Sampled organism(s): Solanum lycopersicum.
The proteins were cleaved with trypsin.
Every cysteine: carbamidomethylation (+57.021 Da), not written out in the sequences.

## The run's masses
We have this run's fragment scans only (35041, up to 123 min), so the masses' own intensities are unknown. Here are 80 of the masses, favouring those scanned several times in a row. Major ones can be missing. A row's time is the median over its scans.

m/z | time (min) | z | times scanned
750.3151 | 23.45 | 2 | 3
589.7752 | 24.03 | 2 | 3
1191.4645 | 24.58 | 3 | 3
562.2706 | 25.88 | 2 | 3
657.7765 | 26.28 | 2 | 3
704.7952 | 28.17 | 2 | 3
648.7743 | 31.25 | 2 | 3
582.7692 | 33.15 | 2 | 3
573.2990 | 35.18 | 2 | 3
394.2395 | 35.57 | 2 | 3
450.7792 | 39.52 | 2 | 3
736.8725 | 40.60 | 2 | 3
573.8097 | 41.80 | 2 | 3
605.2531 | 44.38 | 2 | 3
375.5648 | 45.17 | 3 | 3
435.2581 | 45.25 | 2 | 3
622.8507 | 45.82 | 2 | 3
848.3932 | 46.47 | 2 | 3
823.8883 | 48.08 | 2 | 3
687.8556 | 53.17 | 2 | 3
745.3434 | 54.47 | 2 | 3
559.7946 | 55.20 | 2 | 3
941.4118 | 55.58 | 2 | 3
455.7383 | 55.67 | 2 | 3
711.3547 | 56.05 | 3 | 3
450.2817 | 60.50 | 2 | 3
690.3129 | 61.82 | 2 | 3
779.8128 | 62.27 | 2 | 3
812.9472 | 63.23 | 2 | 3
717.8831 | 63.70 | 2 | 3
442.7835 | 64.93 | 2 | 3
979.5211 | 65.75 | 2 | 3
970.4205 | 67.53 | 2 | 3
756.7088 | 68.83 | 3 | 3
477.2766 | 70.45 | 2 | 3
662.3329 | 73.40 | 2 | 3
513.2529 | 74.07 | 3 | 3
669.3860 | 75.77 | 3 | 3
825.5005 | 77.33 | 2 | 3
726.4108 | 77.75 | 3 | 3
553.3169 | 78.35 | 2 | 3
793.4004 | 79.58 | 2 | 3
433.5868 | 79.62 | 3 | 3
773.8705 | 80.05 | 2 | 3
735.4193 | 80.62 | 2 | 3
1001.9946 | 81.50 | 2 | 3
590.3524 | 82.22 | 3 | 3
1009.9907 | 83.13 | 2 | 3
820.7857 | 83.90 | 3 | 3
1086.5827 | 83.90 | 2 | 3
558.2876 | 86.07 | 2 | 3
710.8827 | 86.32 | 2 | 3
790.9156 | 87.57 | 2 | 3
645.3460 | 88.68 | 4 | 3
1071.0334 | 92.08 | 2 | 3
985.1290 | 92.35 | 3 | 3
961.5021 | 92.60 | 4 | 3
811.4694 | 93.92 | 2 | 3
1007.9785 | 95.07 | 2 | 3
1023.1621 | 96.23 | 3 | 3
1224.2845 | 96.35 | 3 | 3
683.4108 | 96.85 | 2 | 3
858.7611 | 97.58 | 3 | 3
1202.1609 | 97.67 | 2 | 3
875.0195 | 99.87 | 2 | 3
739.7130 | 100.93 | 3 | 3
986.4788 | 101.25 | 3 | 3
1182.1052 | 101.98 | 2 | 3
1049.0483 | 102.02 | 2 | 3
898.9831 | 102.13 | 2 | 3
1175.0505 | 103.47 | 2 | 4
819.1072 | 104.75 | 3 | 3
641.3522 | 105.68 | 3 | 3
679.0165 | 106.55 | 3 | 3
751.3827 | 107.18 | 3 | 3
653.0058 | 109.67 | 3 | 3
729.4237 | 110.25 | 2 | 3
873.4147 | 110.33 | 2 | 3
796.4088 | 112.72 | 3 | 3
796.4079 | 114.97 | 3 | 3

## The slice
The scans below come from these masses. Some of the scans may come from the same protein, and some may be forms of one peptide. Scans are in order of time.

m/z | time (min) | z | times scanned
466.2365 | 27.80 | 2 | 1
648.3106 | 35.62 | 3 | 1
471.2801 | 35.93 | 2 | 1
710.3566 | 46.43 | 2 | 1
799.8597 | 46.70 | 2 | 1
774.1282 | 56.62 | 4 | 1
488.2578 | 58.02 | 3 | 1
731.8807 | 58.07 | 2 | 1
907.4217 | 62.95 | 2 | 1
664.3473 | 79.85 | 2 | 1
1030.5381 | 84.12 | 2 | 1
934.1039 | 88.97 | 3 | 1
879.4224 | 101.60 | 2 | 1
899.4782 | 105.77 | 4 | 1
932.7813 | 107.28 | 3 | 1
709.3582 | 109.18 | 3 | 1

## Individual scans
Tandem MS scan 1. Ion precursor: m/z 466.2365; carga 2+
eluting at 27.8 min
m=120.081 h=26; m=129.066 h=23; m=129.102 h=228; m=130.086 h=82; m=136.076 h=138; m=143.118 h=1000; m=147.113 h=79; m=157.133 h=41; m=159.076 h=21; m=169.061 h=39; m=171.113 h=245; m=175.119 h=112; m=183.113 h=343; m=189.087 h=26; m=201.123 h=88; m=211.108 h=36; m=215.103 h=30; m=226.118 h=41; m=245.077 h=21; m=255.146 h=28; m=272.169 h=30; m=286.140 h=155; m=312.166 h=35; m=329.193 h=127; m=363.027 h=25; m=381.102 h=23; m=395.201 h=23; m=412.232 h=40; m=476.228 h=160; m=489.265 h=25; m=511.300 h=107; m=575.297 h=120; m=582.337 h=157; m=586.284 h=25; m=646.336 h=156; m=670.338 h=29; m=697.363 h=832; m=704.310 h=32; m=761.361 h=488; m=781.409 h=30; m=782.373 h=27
Peaks accounted for: 175.119 -> y(1), 272.169 -> y(2), 329.193 -> y(3), 476.228 -> y(4), 575.297 -> y(5), 646.336 -> y(6), 761.361 -> y(7), 171.113 -> b(2), 286.140 -> b(3), 255.146 -> y(2)-NH3, 312.166 -> y(3)-NH3, 412.232 -> y(4)-CH4SO, 511.300 -> y(5)-CH4SO, 582.337 -> y(6)-CH4SO, 697.363 -> y(7)-CH4SO, 143.118 -> a(2), 215.103 -> int(VD)
Possible sequences:
  AVDAVM[Oxidation]GPR: 0.99
From: CHCH domain-containing protein (A0A3Q7IFA5)

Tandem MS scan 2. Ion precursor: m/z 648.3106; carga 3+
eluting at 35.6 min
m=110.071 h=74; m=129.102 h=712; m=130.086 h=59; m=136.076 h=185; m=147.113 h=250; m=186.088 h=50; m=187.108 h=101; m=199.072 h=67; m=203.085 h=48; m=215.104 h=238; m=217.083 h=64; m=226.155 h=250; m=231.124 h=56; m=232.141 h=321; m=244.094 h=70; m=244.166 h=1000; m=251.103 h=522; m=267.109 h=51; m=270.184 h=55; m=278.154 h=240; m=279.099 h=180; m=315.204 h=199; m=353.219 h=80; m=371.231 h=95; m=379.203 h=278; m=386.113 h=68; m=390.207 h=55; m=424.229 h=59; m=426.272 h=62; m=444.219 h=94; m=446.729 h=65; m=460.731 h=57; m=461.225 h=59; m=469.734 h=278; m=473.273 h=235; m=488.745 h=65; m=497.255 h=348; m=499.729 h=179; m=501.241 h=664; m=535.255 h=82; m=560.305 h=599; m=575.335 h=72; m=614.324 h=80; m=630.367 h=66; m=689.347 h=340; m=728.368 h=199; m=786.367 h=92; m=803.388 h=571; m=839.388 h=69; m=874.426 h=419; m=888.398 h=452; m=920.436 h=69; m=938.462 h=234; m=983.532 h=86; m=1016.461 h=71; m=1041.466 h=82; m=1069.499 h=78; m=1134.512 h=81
Peaks accounted for: 147.113 -> y(1), 244.166 -> y(2), 315.204 -> y(3), 473.273 -> y(5), 560.305 -> y(6), 689.347 -> y(7), 803.388 -> y(8), 874.426 -> y(9), 1134.512 -> y(11), 215.104 -> b(2), 938.462 -> b(8), 469.734 -> b(8)^2+, 1069.499 -> b(9), 535.255 -> b(9)^2+, 129.102 -> y(1)-H2O, 130.086 -> y(1)-NH3, 226.155 -> y(2)-H2O, 786.367 -> y(8)-NH3, 575.335 -> b(5)-H2O, 460.731 -> b(8)-H2O^2+, 461.225 -> b(8)-NH3^2+, 187.108 -> a(2), 186.088 -> int(AN), 199.072 -> int(ES-H2O), 203.085 -> int(MA), 217.083 -> int(ES), 244.094 -> int(NE), 267.109 -> int(HE), 110.071 -> immonium H
Possible sequences:
  VDLKHESEMANESGTAPK: 0.99
From: Guanine nucleotide-binding protein subunit beta-like protein (ArcA2, A0A3Q7GJ89)

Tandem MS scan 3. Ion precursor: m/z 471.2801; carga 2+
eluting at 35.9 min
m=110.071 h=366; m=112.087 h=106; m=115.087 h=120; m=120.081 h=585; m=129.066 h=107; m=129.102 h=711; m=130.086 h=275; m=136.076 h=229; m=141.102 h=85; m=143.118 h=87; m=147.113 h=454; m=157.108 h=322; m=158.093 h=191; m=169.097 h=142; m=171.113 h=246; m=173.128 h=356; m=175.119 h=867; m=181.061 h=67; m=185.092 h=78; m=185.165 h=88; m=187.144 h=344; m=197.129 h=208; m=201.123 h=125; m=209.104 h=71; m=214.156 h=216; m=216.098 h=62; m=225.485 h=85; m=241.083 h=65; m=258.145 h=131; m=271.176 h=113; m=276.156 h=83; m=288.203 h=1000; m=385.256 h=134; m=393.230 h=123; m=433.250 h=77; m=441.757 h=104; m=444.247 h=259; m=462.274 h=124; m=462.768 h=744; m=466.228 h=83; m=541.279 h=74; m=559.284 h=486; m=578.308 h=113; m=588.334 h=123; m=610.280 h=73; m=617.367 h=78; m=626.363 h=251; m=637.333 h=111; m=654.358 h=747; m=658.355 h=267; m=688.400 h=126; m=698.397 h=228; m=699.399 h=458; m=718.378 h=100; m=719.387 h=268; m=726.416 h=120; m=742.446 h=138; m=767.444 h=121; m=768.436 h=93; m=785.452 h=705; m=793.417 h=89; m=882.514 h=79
Peaks accounted for: 175.119 -> y(1), 288.203 -> y(2), 617.367 -> y(5), 688.400 -> y(6), 785.452 -> y(7), 393.230 -> y(7)^2+, 654.358 -> b(6), 767.444 -> b(7), 157.108 -> y(1)-H2O, 158.093 -> y(1)-NH3, 271.176 -> y(2)-NH3, 637.333 -> b(6)-NH3, 626.363 -> a(6), 462.274 -> parent-H2O^2+, 462.768 -> parent-NH3^2+, 112.087 -> immonium R-NH3
Possible sequences:
  RPALSELR: 0.99
From: Large ribosomal subunit protein mL54 (A0A3Q7IR11)

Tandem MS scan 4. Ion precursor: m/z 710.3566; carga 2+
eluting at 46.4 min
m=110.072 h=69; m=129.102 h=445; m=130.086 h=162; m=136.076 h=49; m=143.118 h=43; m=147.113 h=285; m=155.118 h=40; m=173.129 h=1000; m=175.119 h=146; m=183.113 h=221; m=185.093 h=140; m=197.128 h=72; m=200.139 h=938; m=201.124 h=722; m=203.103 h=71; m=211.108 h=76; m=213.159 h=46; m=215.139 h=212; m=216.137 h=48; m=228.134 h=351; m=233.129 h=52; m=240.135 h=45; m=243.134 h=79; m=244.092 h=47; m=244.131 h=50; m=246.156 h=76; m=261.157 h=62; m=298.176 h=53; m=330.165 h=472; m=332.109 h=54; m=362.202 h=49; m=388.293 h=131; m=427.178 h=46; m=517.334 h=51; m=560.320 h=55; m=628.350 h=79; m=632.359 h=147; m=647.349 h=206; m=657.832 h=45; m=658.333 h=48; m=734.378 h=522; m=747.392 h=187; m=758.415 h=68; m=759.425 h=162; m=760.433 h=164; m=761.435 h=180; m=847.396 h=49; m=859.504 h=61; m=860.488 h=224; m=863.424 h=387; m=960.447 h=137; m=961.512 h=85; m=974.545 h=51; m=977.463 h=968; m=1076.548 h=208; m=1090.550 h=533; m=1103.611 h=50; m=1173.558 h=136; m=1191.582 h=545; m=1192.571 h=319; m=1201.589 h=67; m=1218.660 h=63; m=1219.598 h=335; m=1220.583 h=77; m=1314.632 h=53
Peaks accounted for: 175.119 -> y(1), 246.156 -> y(2), 560.320 -> y(5), 647.349 -> y(6), 734.378 -> y(7), 863.424 -> y(8), 977.463 -> y(9), 1090.550 -> y(10), 1219.598 -> y(11), 201.124 -> b(2), 330.165 -> b(3), 960.447 -> y(9)-NH3, 1201.589 -> y(11)-H2O, 657.832 -> y(12)-H2O^2+, 658.333 -> y(12)-NH3^2+, 183.113 -> b(2)-H2O, 173.129 -> a(2), 200.139 -> int(IN-CO), 215.139 -> int(LE-CO), 228.134 -> int(IN), 243.134 -> int(LE), 244.092 -> int(NE)
Possible sequences:
  SLEINESSNSIAR: 0.99
From: Conserved oligomeric Golgi complex subunit 6 (A0A3Q7HT41)

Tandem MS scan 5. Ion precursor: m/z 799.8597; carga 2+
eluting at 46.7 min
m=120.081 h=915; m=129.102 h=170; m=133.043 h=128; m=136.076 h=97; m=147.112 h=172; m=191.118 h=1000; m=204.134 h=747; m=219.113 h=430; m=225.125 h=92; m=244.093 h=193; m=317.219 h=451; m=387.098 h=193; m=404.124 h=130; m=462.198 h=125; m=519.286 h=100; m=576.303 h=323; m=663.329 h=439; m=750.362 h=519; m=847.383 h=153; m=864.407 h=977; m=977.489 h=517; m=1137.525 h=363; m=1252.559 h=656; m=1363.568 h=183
Peaks accounted for: 147.112 -> y(1), 204.134 -> y(2), 317.219 -> y(3), 519.286 -> y(5), 576.303 -> y(6), 663.329 -> y(7), 750.362 -> y(8), 864.407 -> y(9), 977.489 -> y(10), 1137.525 -> y(11), 1252.559 -> y(12), 219.113 -> b(2), 462.198 -> b(4), 129.102 -> y(1)-H2O, 847.383 -> y(9)-NH3, 1363.568 -> y(13)-NH3, 191.118 -> a(2), 244.093 -> int(QD), 404.124 -> int(QDC), 120.081 -> immonium F, 133.043 -> immonium C(cam)
Possible sequences:
  AFQDCINSSGSDIGK: 0.99
From: CHCH domain-containing protein (A0A3Q7IFA5)

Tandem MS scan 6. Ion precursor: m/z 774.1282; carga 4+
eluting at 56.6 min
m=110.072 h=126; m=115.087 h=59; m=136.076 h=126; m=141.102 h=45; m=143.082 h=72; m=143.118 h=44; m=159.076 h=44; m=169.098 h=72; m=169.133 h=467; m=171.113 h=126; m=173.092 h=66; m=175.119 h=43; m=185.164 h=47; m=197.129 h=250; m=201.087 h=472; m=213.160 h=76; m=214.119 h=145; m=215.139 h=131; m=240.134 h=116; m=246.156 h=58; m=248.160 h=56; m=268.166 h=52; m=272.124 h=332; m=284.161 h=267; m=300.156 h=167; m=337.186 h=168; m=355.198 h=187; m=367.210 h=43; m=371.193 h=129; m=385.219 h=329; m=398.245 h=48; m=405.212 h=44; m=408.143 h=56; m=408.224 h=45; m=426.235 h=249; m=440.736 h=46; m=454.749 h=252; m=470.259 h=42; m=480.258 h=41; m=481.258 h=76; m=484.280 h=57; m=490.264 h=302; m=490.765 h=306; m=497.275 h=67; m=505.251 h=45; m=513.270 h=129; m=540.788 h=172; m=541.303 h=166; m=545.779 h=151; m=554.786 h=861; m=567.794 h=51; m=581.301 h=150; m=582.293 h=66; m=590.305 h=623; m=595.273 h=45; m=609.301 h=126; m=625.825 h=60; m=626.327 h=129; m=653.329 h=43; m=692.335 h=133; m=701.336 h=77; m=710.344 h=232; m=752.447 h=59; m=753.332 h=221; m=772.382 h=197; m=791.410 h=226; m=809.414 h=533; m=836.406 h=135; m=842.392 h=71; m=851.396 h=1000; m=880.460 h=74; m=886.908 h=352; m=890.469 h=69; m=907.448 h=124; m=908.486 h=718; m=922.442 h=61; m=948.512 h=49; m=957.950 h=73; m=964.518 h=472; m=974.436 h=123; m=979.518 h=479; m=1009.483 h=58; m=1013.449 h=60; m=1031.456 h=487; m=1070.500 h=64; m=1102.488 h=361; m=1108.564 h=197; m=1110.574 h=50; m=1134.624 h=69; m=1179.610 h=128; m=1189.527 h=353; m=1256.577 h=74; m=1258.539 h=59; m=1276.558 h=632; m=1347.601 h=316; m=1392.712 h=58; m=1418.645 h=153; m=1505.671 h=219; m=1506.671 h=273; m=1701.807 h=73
Peaks accounted for: 248.160 -> y(2), 385.219 -> y(3), 484.280 -> y(4), 541.303 -> y(5), 701.336 -> y(6), 772.382 -> y(7), 974.436 -> y(9), 1031.456 -> y(10), 1102.488 -> y(11), 1189.527 -> y(12), 595.273 -> y(12)^2+, 1276.558 -> y(13), 1347.601 -> y(14), 1418.645 -> y(15), 1505.671 -> y(16), 753.332 -> y(16)^2+, 1701.807 -> y(18), 851.396 -> y(18)^2+, 886.908 -> y(19)^2+, 922.442 -> y(20)^2+, 957.950 -> y(21)^2+, 215.139 -> b(2), 480.258 -> b(4), 609.301 -> b(5), 710.344 -> b(6), 809.414 -> b(7), 405.212 -> b(7)^2+, 908.486 -> b(8), 454.749 -> b(8)^2+, 979.518 -> b(9), 490.264 -> b(9)^2+, 1108.564 -> b(10), 554.786 -> b(10)^2+, 1179.610 -> b(11), 590.305 -> b(11)^2+, 625.825 -> b(12)^2+, 1392.712 -> b(14), 367.210 -> y(3)-H2O, 1013.449 -> y(10)-H2O, 1258.539 -> y(13)-H2O, 842.392 -> y(18)-H2O^2+, 197.129 -> b(2)-H2O, 692.335 -> b(6)-H2O, 791.410 -> b(7)-H2O, 890.469 -> b(8)-H2O, 481.258 -> b(9)-H2O^2+, 545.779 -> b(10)-H2O^2+, 581.301 -> b(11)-H2O^2+, 115.087 -> int(AA-CO), 141.102 -> int(AP-CO), 143.082 -> int(AA), 143.118 -> int(VA-CO), 159.076 -> int(SA), 169.098 -> int(AP), 171.113 -> int(VA), 173.092 -> int(AE-CO), 201.087 -> int(AE), 214.119 -> int(AAA), 240.134 -> int(AAP), 268.166 -> int(APV), 272.124 -> int(AEA), 284.161 -> int(PVS), 300.156 -> int(VAE), 355.198 -> int(APVS), 371.193 -> int(VAEA), 426.235 -> int(PVSAA), 513.270 -> int(PVSAAS), 110.072 -> immonium H, 490.765 -> b(9)^2+ 13C, 1506.671 -> y(16) 13C
Possible sequences:
  TIQHETVVAEAAAAPVSAASSAGSDACGVHTK: 0.99
From: CHCH domain-containing protein (A0A3Q7IFA5)

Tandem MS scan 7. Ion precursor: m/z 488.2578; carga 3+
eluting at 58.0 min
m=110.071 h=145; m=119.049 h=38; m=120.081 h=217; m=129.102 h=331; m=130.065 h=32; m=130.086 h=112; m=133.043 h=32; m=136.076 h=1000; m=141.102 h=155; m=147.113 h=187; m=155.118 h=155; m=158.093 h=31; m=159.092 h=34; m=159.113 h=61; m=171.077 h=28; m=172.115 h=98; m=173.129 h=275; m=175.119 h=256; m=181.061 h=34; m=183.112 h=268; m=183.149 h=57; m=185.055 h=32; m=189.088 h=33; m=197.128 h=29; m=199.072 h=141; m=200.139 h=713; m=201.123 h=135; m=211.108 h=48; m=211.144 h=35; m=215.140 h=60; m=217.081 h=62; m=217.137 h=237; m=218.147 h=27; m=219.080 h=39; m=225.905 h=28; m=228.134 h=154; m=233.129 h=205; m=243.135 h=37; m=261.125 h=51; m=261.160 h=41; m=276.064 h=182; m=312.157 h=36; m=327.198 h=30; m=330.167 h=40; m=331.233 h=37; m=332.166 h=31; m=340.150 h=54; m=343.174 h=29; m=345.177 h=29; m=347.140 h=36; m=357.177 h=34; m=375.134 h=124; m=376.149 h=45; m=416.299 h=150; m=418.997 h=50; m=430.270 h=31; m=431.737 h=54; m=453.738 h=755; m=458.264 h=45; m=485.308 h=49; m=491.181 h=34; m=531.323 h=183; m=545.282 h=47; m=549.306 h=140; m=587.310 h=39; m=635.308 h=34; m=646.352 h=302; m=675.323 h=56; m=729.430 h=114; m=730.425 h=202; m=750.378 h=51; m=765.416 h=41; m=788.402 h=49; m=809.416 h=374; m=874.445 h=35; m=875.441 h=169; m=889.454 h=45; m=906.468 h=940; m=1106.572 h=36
Peaks accounted for: 175.119 -> y(1), 416.299 -> y(3), 531.323 -> y(4), 646.352 -> y(5), 809.416 -> y(6), 906.468 -> y(7), 453.738 -> y(7)^2+, 228.134 -> b(2), 357.177 -> b(3), 158.093 -> y(1)-NH3, 545.282 -> y(9)-NH3^2+, 211.108 -> b(2)-NH3, 340.150 -> b(3)-NH3, 200.139 -> a(2), 173.129 -> int(SL-CO), 183.112 -> int(SL-H2O), 183.149 -> int(LP-CO), 189.088 -> int(ES-CO), 199.072 -> int(ES-H2O), 201.123 -> int(SL), 211.144 -> int(LP), 215.140 -> int(LE-CO), 217.081 -> int(ES), 233.129 -> int(PY-CO), 243.135 -> int(LE), 261.125 -> int(PY), 312.157 -> int(LES-H2O), 330.167 -> int(LES), 376.149 -> int(PYD), 491.181 -> int(PYDD), 136.076 -> immonium Y
Possible sequences:
  NLESLPYDDLKR: 0.99
From: Large ribosomal subunit protein mL54 (A0A3Q7IR11)

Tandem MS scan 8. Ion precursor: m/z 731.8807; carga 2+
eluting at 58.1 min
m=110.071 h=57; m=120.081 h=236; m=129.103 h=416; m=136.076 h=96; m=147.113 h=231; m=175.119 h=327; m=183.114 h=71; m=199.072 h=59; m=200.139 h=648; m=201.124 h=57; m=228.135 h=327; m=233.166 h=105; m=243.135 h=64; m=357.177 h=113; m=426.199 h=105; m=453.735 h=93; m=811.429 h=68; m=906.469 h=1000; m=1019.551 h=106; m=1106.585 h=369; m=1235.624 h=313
The same neutral mass as scan 7, in a different charge state and at about the same time. Recurring here: that scan's b(2), b(3), y(1), y(7) and y(7)^2+.
Peaks accounted for: 175.119 -> y(1), 906.469 -> y(7), 453.735 -> y(7)^2+, 1019.551 -> y(8), 1106.585 -> y(9), 1235.624 -> y(10), 228.135 -> b(2), 357.177 -> b(3), 426.199 -> b(4)-H2O, 200.139 -> a(2), 183.114 -> int(SL-H2O), 201.124 -> int(SL), 243.135 -> int(LE), 136.076 -> immonium Y
Possible sequences:
  NLESLPYDDLKR: 0.90
From: Large ribosomal subunit protein mL54 (A0A3Q7IR11)

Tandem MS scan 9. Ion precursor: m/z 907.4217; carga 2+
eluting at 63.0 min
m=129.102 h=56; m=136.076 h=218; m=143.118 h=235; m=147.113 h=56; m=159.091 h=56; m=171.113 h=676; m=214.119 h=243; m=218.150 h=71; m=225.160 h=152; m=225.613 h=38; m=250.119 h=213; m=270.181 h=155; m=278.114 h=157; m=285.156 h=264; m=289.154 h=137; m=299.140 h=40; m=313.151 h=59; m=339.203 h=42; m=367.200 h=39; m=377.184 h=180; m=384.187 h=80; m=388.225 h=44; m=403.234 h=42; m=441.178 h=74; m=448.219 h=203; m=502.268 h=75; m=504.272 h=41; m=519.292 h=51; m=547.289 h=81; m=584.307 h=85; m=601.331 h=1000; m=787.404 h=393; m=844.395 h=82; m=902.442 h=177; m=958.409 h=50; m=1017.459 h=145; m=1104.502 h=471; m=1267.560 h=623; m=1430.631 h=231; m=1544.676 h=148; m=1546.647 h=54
Peaks accounted for: 147.113 -> y(1), 218.150 -> y(2), 403.234 -> y(4), 504.272 -> y(5), 601.331 -> y(6), 787.404 -> y(7), 902.442 -> y(8), 1017.459 -> y(9), 1104.502 -> y(10), 1267.560 -> y(11), 1430.631 -> y(12), 1544.676 -> y(13), 171.113 -> b(2), 270.181 -> b(3), 547.289 -> b(5), 129.102 -> y(1)-H2O, 584.307 -> y(6)-NH3, 367.200 -> b(4)-NH3, 143.118 -> a(2), 519.292 -> a(5), 214.119 -> int(VN), 250.119 -> int(NY-CO), 278.114 -> int(NY), 285.156 -> int(AVN), 313.151 -> int(PTN), 377.184 -> int(VNY), 384.187 -> int(PTNA), 441.178 -> int(NYY), 448.219 -> int(AVNY), 136.076 -> immonium Y, 159.091 -> immonium W
Possible sequences:
  VAVNYYSDDWPTNAAK: 0.99
From: Coatomer subunit zeta (LOC101262981, A0A3Q7F2A0)

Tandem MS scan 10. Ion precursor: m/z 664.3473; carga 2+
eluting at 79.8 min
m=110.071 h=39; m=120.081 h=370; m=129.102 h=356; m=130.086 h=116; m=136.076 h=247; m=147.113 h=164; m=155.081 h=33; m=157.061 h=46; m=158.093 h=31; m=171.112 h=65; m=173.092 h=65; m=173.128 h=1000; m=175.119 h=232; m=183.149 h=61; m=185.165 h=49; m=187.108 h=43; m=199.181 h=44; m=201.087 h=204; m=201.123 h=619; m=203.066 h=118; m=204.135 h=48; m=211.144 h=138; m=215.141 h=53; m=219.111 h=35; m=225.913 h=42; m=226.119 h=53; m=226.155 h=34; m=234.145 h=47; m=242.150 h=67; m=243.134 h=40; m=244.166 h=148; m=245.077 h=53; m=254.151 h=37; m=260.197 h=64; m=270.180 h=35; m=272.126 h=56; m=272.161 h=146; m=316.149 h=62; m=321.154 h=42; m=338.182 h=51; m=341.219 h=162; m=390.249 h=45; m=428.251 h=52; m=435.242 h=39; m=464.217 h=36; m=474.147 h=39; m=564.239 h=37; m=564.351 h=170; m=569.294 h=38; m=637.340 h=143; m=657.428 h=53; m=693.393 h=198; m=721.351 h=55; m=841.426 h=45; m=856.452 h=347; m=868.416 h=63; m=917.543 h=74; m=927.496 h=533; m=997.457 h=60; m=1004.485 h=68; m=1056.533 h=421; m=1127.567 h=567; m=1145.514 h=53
Peaks accounted for: 175.119 -> y(1), 338.182 -> y(2), 564.351 -> y(4), 693.393 -> y(5), 856.452 -> y(6), 927.496 -> y(7), 1056.533 -> y(8), 1127.567 -> y(9), 201.123 -> b(2), 272.161 -> b(3), 158.093 -> y(1)-NH3, 321.154 -> y(2)-NH3, 254.151 -> b(3)-H2O, 173.128 -> a(2), 244.166 -> a(3), 173.092 -> int(AE-CO), 201.087 -> int(AE), 215.141 -> int(EL-CO), 243.134 -> int(EL), 272.126 -> int(AEA), 136.076 -> immonium Y
Possible sequences:
  SLAEAYELIYR: 0.99
From: Conserved oligomeric Golgi complex subunit 6 (A0A3Q7HT41)
Likely interfering peptide: SDLLEDTAFEFTDDSRK/3 at m/z 663.64, with 147.113 -> y(1), 203.066 -> b(2), 316.149 -> b(3), 721.351 -> y(6), 868.416 -> y(7), 997.457 -> y(8)

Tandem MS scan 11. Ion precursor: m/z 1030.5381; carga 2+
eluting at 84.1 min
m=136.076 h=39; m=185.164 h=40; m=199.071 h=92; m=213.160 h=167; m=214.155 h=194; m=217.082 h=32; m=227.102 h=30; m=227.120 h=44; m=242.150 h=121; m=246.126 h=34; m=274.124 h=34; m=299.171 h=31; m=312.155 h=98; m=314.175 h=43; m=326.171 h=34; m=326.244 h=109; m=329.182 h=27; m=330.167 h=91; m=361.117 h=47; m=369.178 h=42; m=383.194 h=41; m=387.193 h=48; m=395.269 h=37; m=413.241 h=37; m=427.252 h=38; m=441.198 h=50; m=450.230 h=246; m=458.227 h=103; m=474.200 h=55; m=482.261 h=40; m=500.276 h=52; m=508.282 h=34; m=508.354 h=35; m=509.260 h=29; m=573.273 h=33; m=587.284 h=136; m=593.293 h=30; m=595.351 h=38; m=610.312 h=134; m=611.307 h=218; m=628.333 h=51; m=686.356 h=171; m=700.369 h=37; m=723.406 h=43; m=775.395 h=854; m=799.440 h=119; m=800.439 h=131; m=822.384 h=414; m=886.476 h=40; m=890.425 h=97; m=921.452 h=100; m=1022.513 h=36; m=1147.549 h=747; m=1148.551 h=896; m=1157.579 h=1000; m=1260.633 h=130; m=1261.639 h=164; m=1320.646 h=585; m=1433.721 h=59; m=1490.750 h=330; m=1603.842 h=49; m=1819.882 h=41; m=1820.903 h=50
Peaks accounted for: 509.260 -> y(5), 822.384 -> y(8), 921.452 -> y(9), 1147.549 -> y(11), 1260.633 -> y(12), 213.160 -> b(2), 326.244 -> b(3), 686.356 -> b(6), 799.440 -> b(7), 185.164 -> a(2), 312.155 -> int(VPD), 326.171 -> int(PEV), 361.117 -> int(AEC), 441.198 -> int(EVPD), 474.200 -> int(IAEC), 800.439 -> b(7) 13C, 1148.551 -> y(11) 13C, 1261.639 -> y(12) 13C
Possible sequences:
  VIIAECLLPEVPDTSSSTK isolated at M+1: 0.90

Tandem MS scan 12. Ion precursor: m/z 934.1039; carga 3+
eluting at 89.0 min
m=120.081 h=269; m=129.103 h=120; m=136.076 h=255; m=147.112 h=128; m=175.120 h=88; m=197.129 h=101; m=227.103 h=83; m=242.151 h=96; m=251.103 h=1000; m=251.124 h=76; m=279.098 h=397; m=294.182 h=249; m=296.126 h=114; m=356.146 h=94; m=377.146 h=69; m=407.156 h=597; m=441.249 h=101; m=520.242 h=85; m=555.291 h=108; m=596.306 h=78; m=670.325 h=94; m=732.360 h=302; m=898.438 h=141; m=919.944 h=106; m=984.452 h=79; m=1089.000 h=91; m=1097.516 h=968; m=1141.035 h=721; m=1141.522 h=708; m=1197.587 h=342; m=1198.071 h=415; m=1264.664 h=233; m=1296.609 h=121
Peaks accounted for: 147.112 -> y(1), 294.182 -> y(2), 441.249 -> y(3), 555.291 -> y(4), 670.325 -> y(5), 898.438 -> y(7), 919.944 -> y(15)^2+, 1097.516 -> y(18)^2+, 1141.035 -> y(19)^2+, 1197.587 -> y(20)^2+, 279.098 -> b(2), 407.156 -> b(3), 520.242 -> b(4), 129.103 -> y(1)-H2O, 1089.000 -> y(18)-NH3^2+, 251.103 -> a(2), 227.103 -> int(PE), 242.151 -> int(QL), 356.146 -> int(PEE), 377.146 -> int(DNF), 120.081 -> immonium F, 136.076 -> immonium Y
Possible sequences:
  DYQLSPEEINALREEDLDDNFFK: 0.99
From: Conserved oligomeric Golgi complex subunit 6 (A0A3Q7HT41)

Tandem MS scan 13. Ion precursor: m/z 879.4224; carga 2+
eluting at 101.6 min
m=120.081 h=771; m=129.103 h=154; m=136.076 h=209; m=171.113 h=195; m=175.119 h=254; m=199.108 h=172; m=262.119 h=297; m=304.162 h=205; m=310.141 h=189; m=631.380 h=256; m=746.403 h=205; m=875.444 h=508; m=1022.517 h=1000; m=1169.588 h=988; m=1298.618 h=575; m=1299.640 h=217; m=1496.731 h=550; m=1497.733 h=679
Peaks accounted for: 175.119 -> y(1), 304.162 -> y(2), 631.380 -> y(5), 746.403 -> y(6), 875.444 -> y(7), 1022.517 -> y(8), 1169.588 -> y(9), 1298.618 -> y(10), 1496.731 -> y(12), 262.119 -> b(2), 171.113 -> int(PT-CO), 199.108 -> int(PT), 120.081 -> immonium F, 1497.733 -> y(12) 13C
Possible sequences:
  FNPTEFFEDTIIER: 0.99
From: Terpene cyclase/mutase family member (OSC1, A0A3Q7H8X4)

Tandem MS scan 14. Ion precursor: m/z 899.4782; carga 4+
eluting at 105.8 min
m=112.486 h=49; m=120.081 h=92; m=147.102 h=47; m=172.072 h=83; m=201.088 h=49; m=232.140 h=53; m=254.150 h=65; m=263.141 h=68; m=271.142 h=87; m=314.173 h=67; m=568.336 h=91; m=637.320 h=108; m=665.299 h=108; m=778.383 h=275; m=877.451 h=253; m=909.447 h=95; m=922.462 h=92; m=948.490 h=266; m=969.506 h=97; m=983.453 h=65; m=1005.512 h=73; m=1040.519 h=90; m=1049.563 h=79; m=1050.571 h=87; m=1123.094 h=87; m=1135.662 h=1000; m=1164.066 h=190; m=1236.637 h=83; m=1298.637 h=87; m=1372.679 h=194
Peaks accounted for: 232.140 -> y(2), 1135.662 -> y(11), 568.336 -> y(11)^2+, 665.299 -> b(7), 778.383 -> b(8), 877.451 -> b(9), 948.490 -> b(10), 1005.512 -> b(11), 637.320 -> b(14)^2+, 172.072 -> int(GN), 201.088 -> int(AE), 271.142 -> int(NGV), 314.173 -> int(AEI)
Possible sequences:
  HAGDLGNIVAGPNGVAEISISDMQIPLSGVHSILGR: 0.90
From: Superoxide dismutase [Cu-Zn] (LOC101264296, A0A3Q7FIF3)

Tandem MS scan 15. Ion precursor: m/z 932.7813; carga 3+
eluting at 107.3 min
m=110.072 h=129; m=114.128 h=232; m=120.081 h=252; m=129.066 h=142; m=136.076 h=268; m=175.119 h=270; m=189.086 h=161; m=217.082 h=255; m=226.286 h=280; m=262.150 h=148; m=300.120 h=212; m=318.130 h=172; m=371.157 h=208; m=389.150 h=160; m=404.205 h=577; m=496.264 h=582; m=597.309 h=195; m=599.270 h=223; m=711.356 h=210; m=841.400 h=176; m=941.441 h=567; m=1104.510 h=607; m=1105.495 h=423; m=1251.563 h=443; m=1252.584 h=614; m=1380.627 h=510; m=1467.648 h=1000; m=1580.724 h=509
Peaks accounted for: 175.119 -> y(1), 262.150 -> y(2), 496.264 -> y(4), 597.309 -> y(5), 711.356 -> y(6), 941.441 -> y(8), 1104.510 -> y(9), 1251.563 -> y(10), 1380.627 -> y(11), 1467.648 -> y(12), 1580.724 -> y(13), 841.400 -> y(14)^2+, 217.082 -> b(2), 318.130 -> b(3), 300.120 -> b(3)-H2O, 371.157 -> b(4)-H2O, 599.270 -> b(6)-H2O, 189.086 -> a(2), 110.072 -> immonium H, 120.081 -> immonium F, 136.076 -> immonium Y
Possible sequences:
  TDTADLLASLNTLSEFYTENTPHSR: 0.99
From: Conserved oligomeric Golgi complex subunit 6 (A0A3Q7HT41)

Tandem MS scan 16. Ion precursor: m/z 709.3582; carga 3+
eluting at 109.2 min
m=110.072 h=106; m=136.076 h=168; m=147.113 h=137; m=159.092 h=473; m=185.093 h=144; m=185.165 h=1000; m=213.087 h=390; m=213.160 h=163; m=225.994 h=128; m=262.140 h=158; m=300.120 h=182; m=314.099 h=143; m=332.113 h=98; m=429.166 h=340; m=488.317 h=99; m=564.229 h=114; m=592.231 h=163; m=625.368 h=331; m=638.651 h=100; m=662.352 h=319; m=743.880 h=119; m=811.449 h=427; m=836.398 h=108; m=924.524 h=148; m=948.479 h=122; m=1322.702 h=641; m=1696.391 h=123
Peaks accounted for: 147.113 -> y(1), 262.140 -> y(2), 488.317 -> y(4), 625.368 -> y(5), 811.449 -> y(6), 924.524 -> y(7), 1322.702 -> y(10), 213.160 -> b(2), 185.165 -> a(2), 185.093 -> int(PD-CO), 213.087 -> int(PD), 300.120 -> int(PDS), 314.099 -> int(DSE-H2O), 332.113 -> int(DSE), 429.166 -> int(PDSE), 592.231 -> int(PDSEY), 110.072 -> immonium H, 136.076 -> immonium Y, 159.092 -> immonium W
Possible sequences:
  VLPDSEYPDWLWHLLDK: 0.99
From: Large ribosomal subunit protein mL54 (A0A3Q7IR11)

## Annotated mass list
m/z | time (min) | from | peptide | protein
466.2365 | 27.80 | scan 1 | AVDAVM[Oxidation]GPR | CHCH domain-containing protein (A0A3Q7IFA5)
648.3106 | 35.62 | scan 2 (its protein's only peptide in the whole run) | VDLKHESEMANESGTAPK | ArcA2 (rests on one peptide)
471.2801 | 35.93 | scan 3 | RPALSELR | Large ribosomal subunit protein mL54 (A0A3Q7IR11)
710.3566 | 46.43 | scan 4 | SLEINESSNSIAR | Conserved oligomeric Golgi complex subunit 6 (A0A3Q7HT41)
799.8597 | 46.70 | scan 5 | AFQDCINSSGSDIGK | CHCH domain-containing protein (A0A3Q7IFA5)
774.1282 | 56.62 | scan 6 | TIQHETVVAEAAAAPVSAASSAGSDACGVHTK | CHCH domain-containing protein (A0A3Q7IFA5)
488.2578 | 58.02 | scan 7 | NLESLPYDDLKR | Large ribosomal subunit protein mL54 (A0A3Q7IR11)
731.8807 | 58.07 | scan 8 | NLESLPYDDLKR | Large ribosomal subunit protein mL54 (A0A3Q7IR11)
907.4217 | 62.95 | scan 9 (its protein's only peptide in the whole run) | VAVNYYSDDWPTNAAK | Coatomer subunit zeta (A0A3Q7F2A0) (rests on one peptide)
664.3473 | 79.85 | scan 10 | SLAEAYELIYR | Conserved oligomeric Golgi complex subunit 6 (A0A3Q7HT41)
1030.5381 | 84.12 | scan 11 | VIIAECLLPEVPDTSSSTK isolated at M+1 | -
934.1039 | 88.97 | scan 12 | DYQLSPEEINALREEDLDDNFFK | Conserved oligomeric Golgi complex subunit 6 (A0A3Q7HT41)
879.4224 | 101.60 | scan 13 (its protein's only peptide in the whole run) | FNPTEFFEDTIIER | OSC1 (rests on one peptide)
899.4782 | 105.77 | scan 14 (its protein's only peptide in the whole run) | HAGDLGNIVAGPNGVAEISISDMQIPLSGVHSILGR | Superoxide dismutase [Cu-Zn] (A0A3Q7FIF3) (rests on one peptide)
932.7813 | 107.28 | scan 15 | TDTADLLASLNTLSEFYTENTPHSR | Conserved oligomeric Golgi complex subunit 6 (A0A3Q7HT41)
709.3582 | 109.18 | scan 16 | VLPDSEYPDWLWHLLDK | Large ribosomal subunit protein mL54 (A0A3Q7IR11)

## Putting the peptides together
- Scans 1, 5 and 6: 3 peptides of CHCH domain-containing protein (A0A3Q7IFA5). These scans cover residues 33-88 of its 107 residues.
- Scans 3, 7, 8 and 16: 3 peptides of Large ribosomal subunit protein mL54 (A0A3Q7IR11). These scans cover residues 157-181 and 184-195 of its 215 residues.
- Scans 4, 10, 12 and 15: 4 peptides of Conserved oligomeric Golgi complex subunit 6 (A0A3Q7HT41). These scans cover residues 19-43, 130-152, 660-672 and 726-736 of its 765 residues.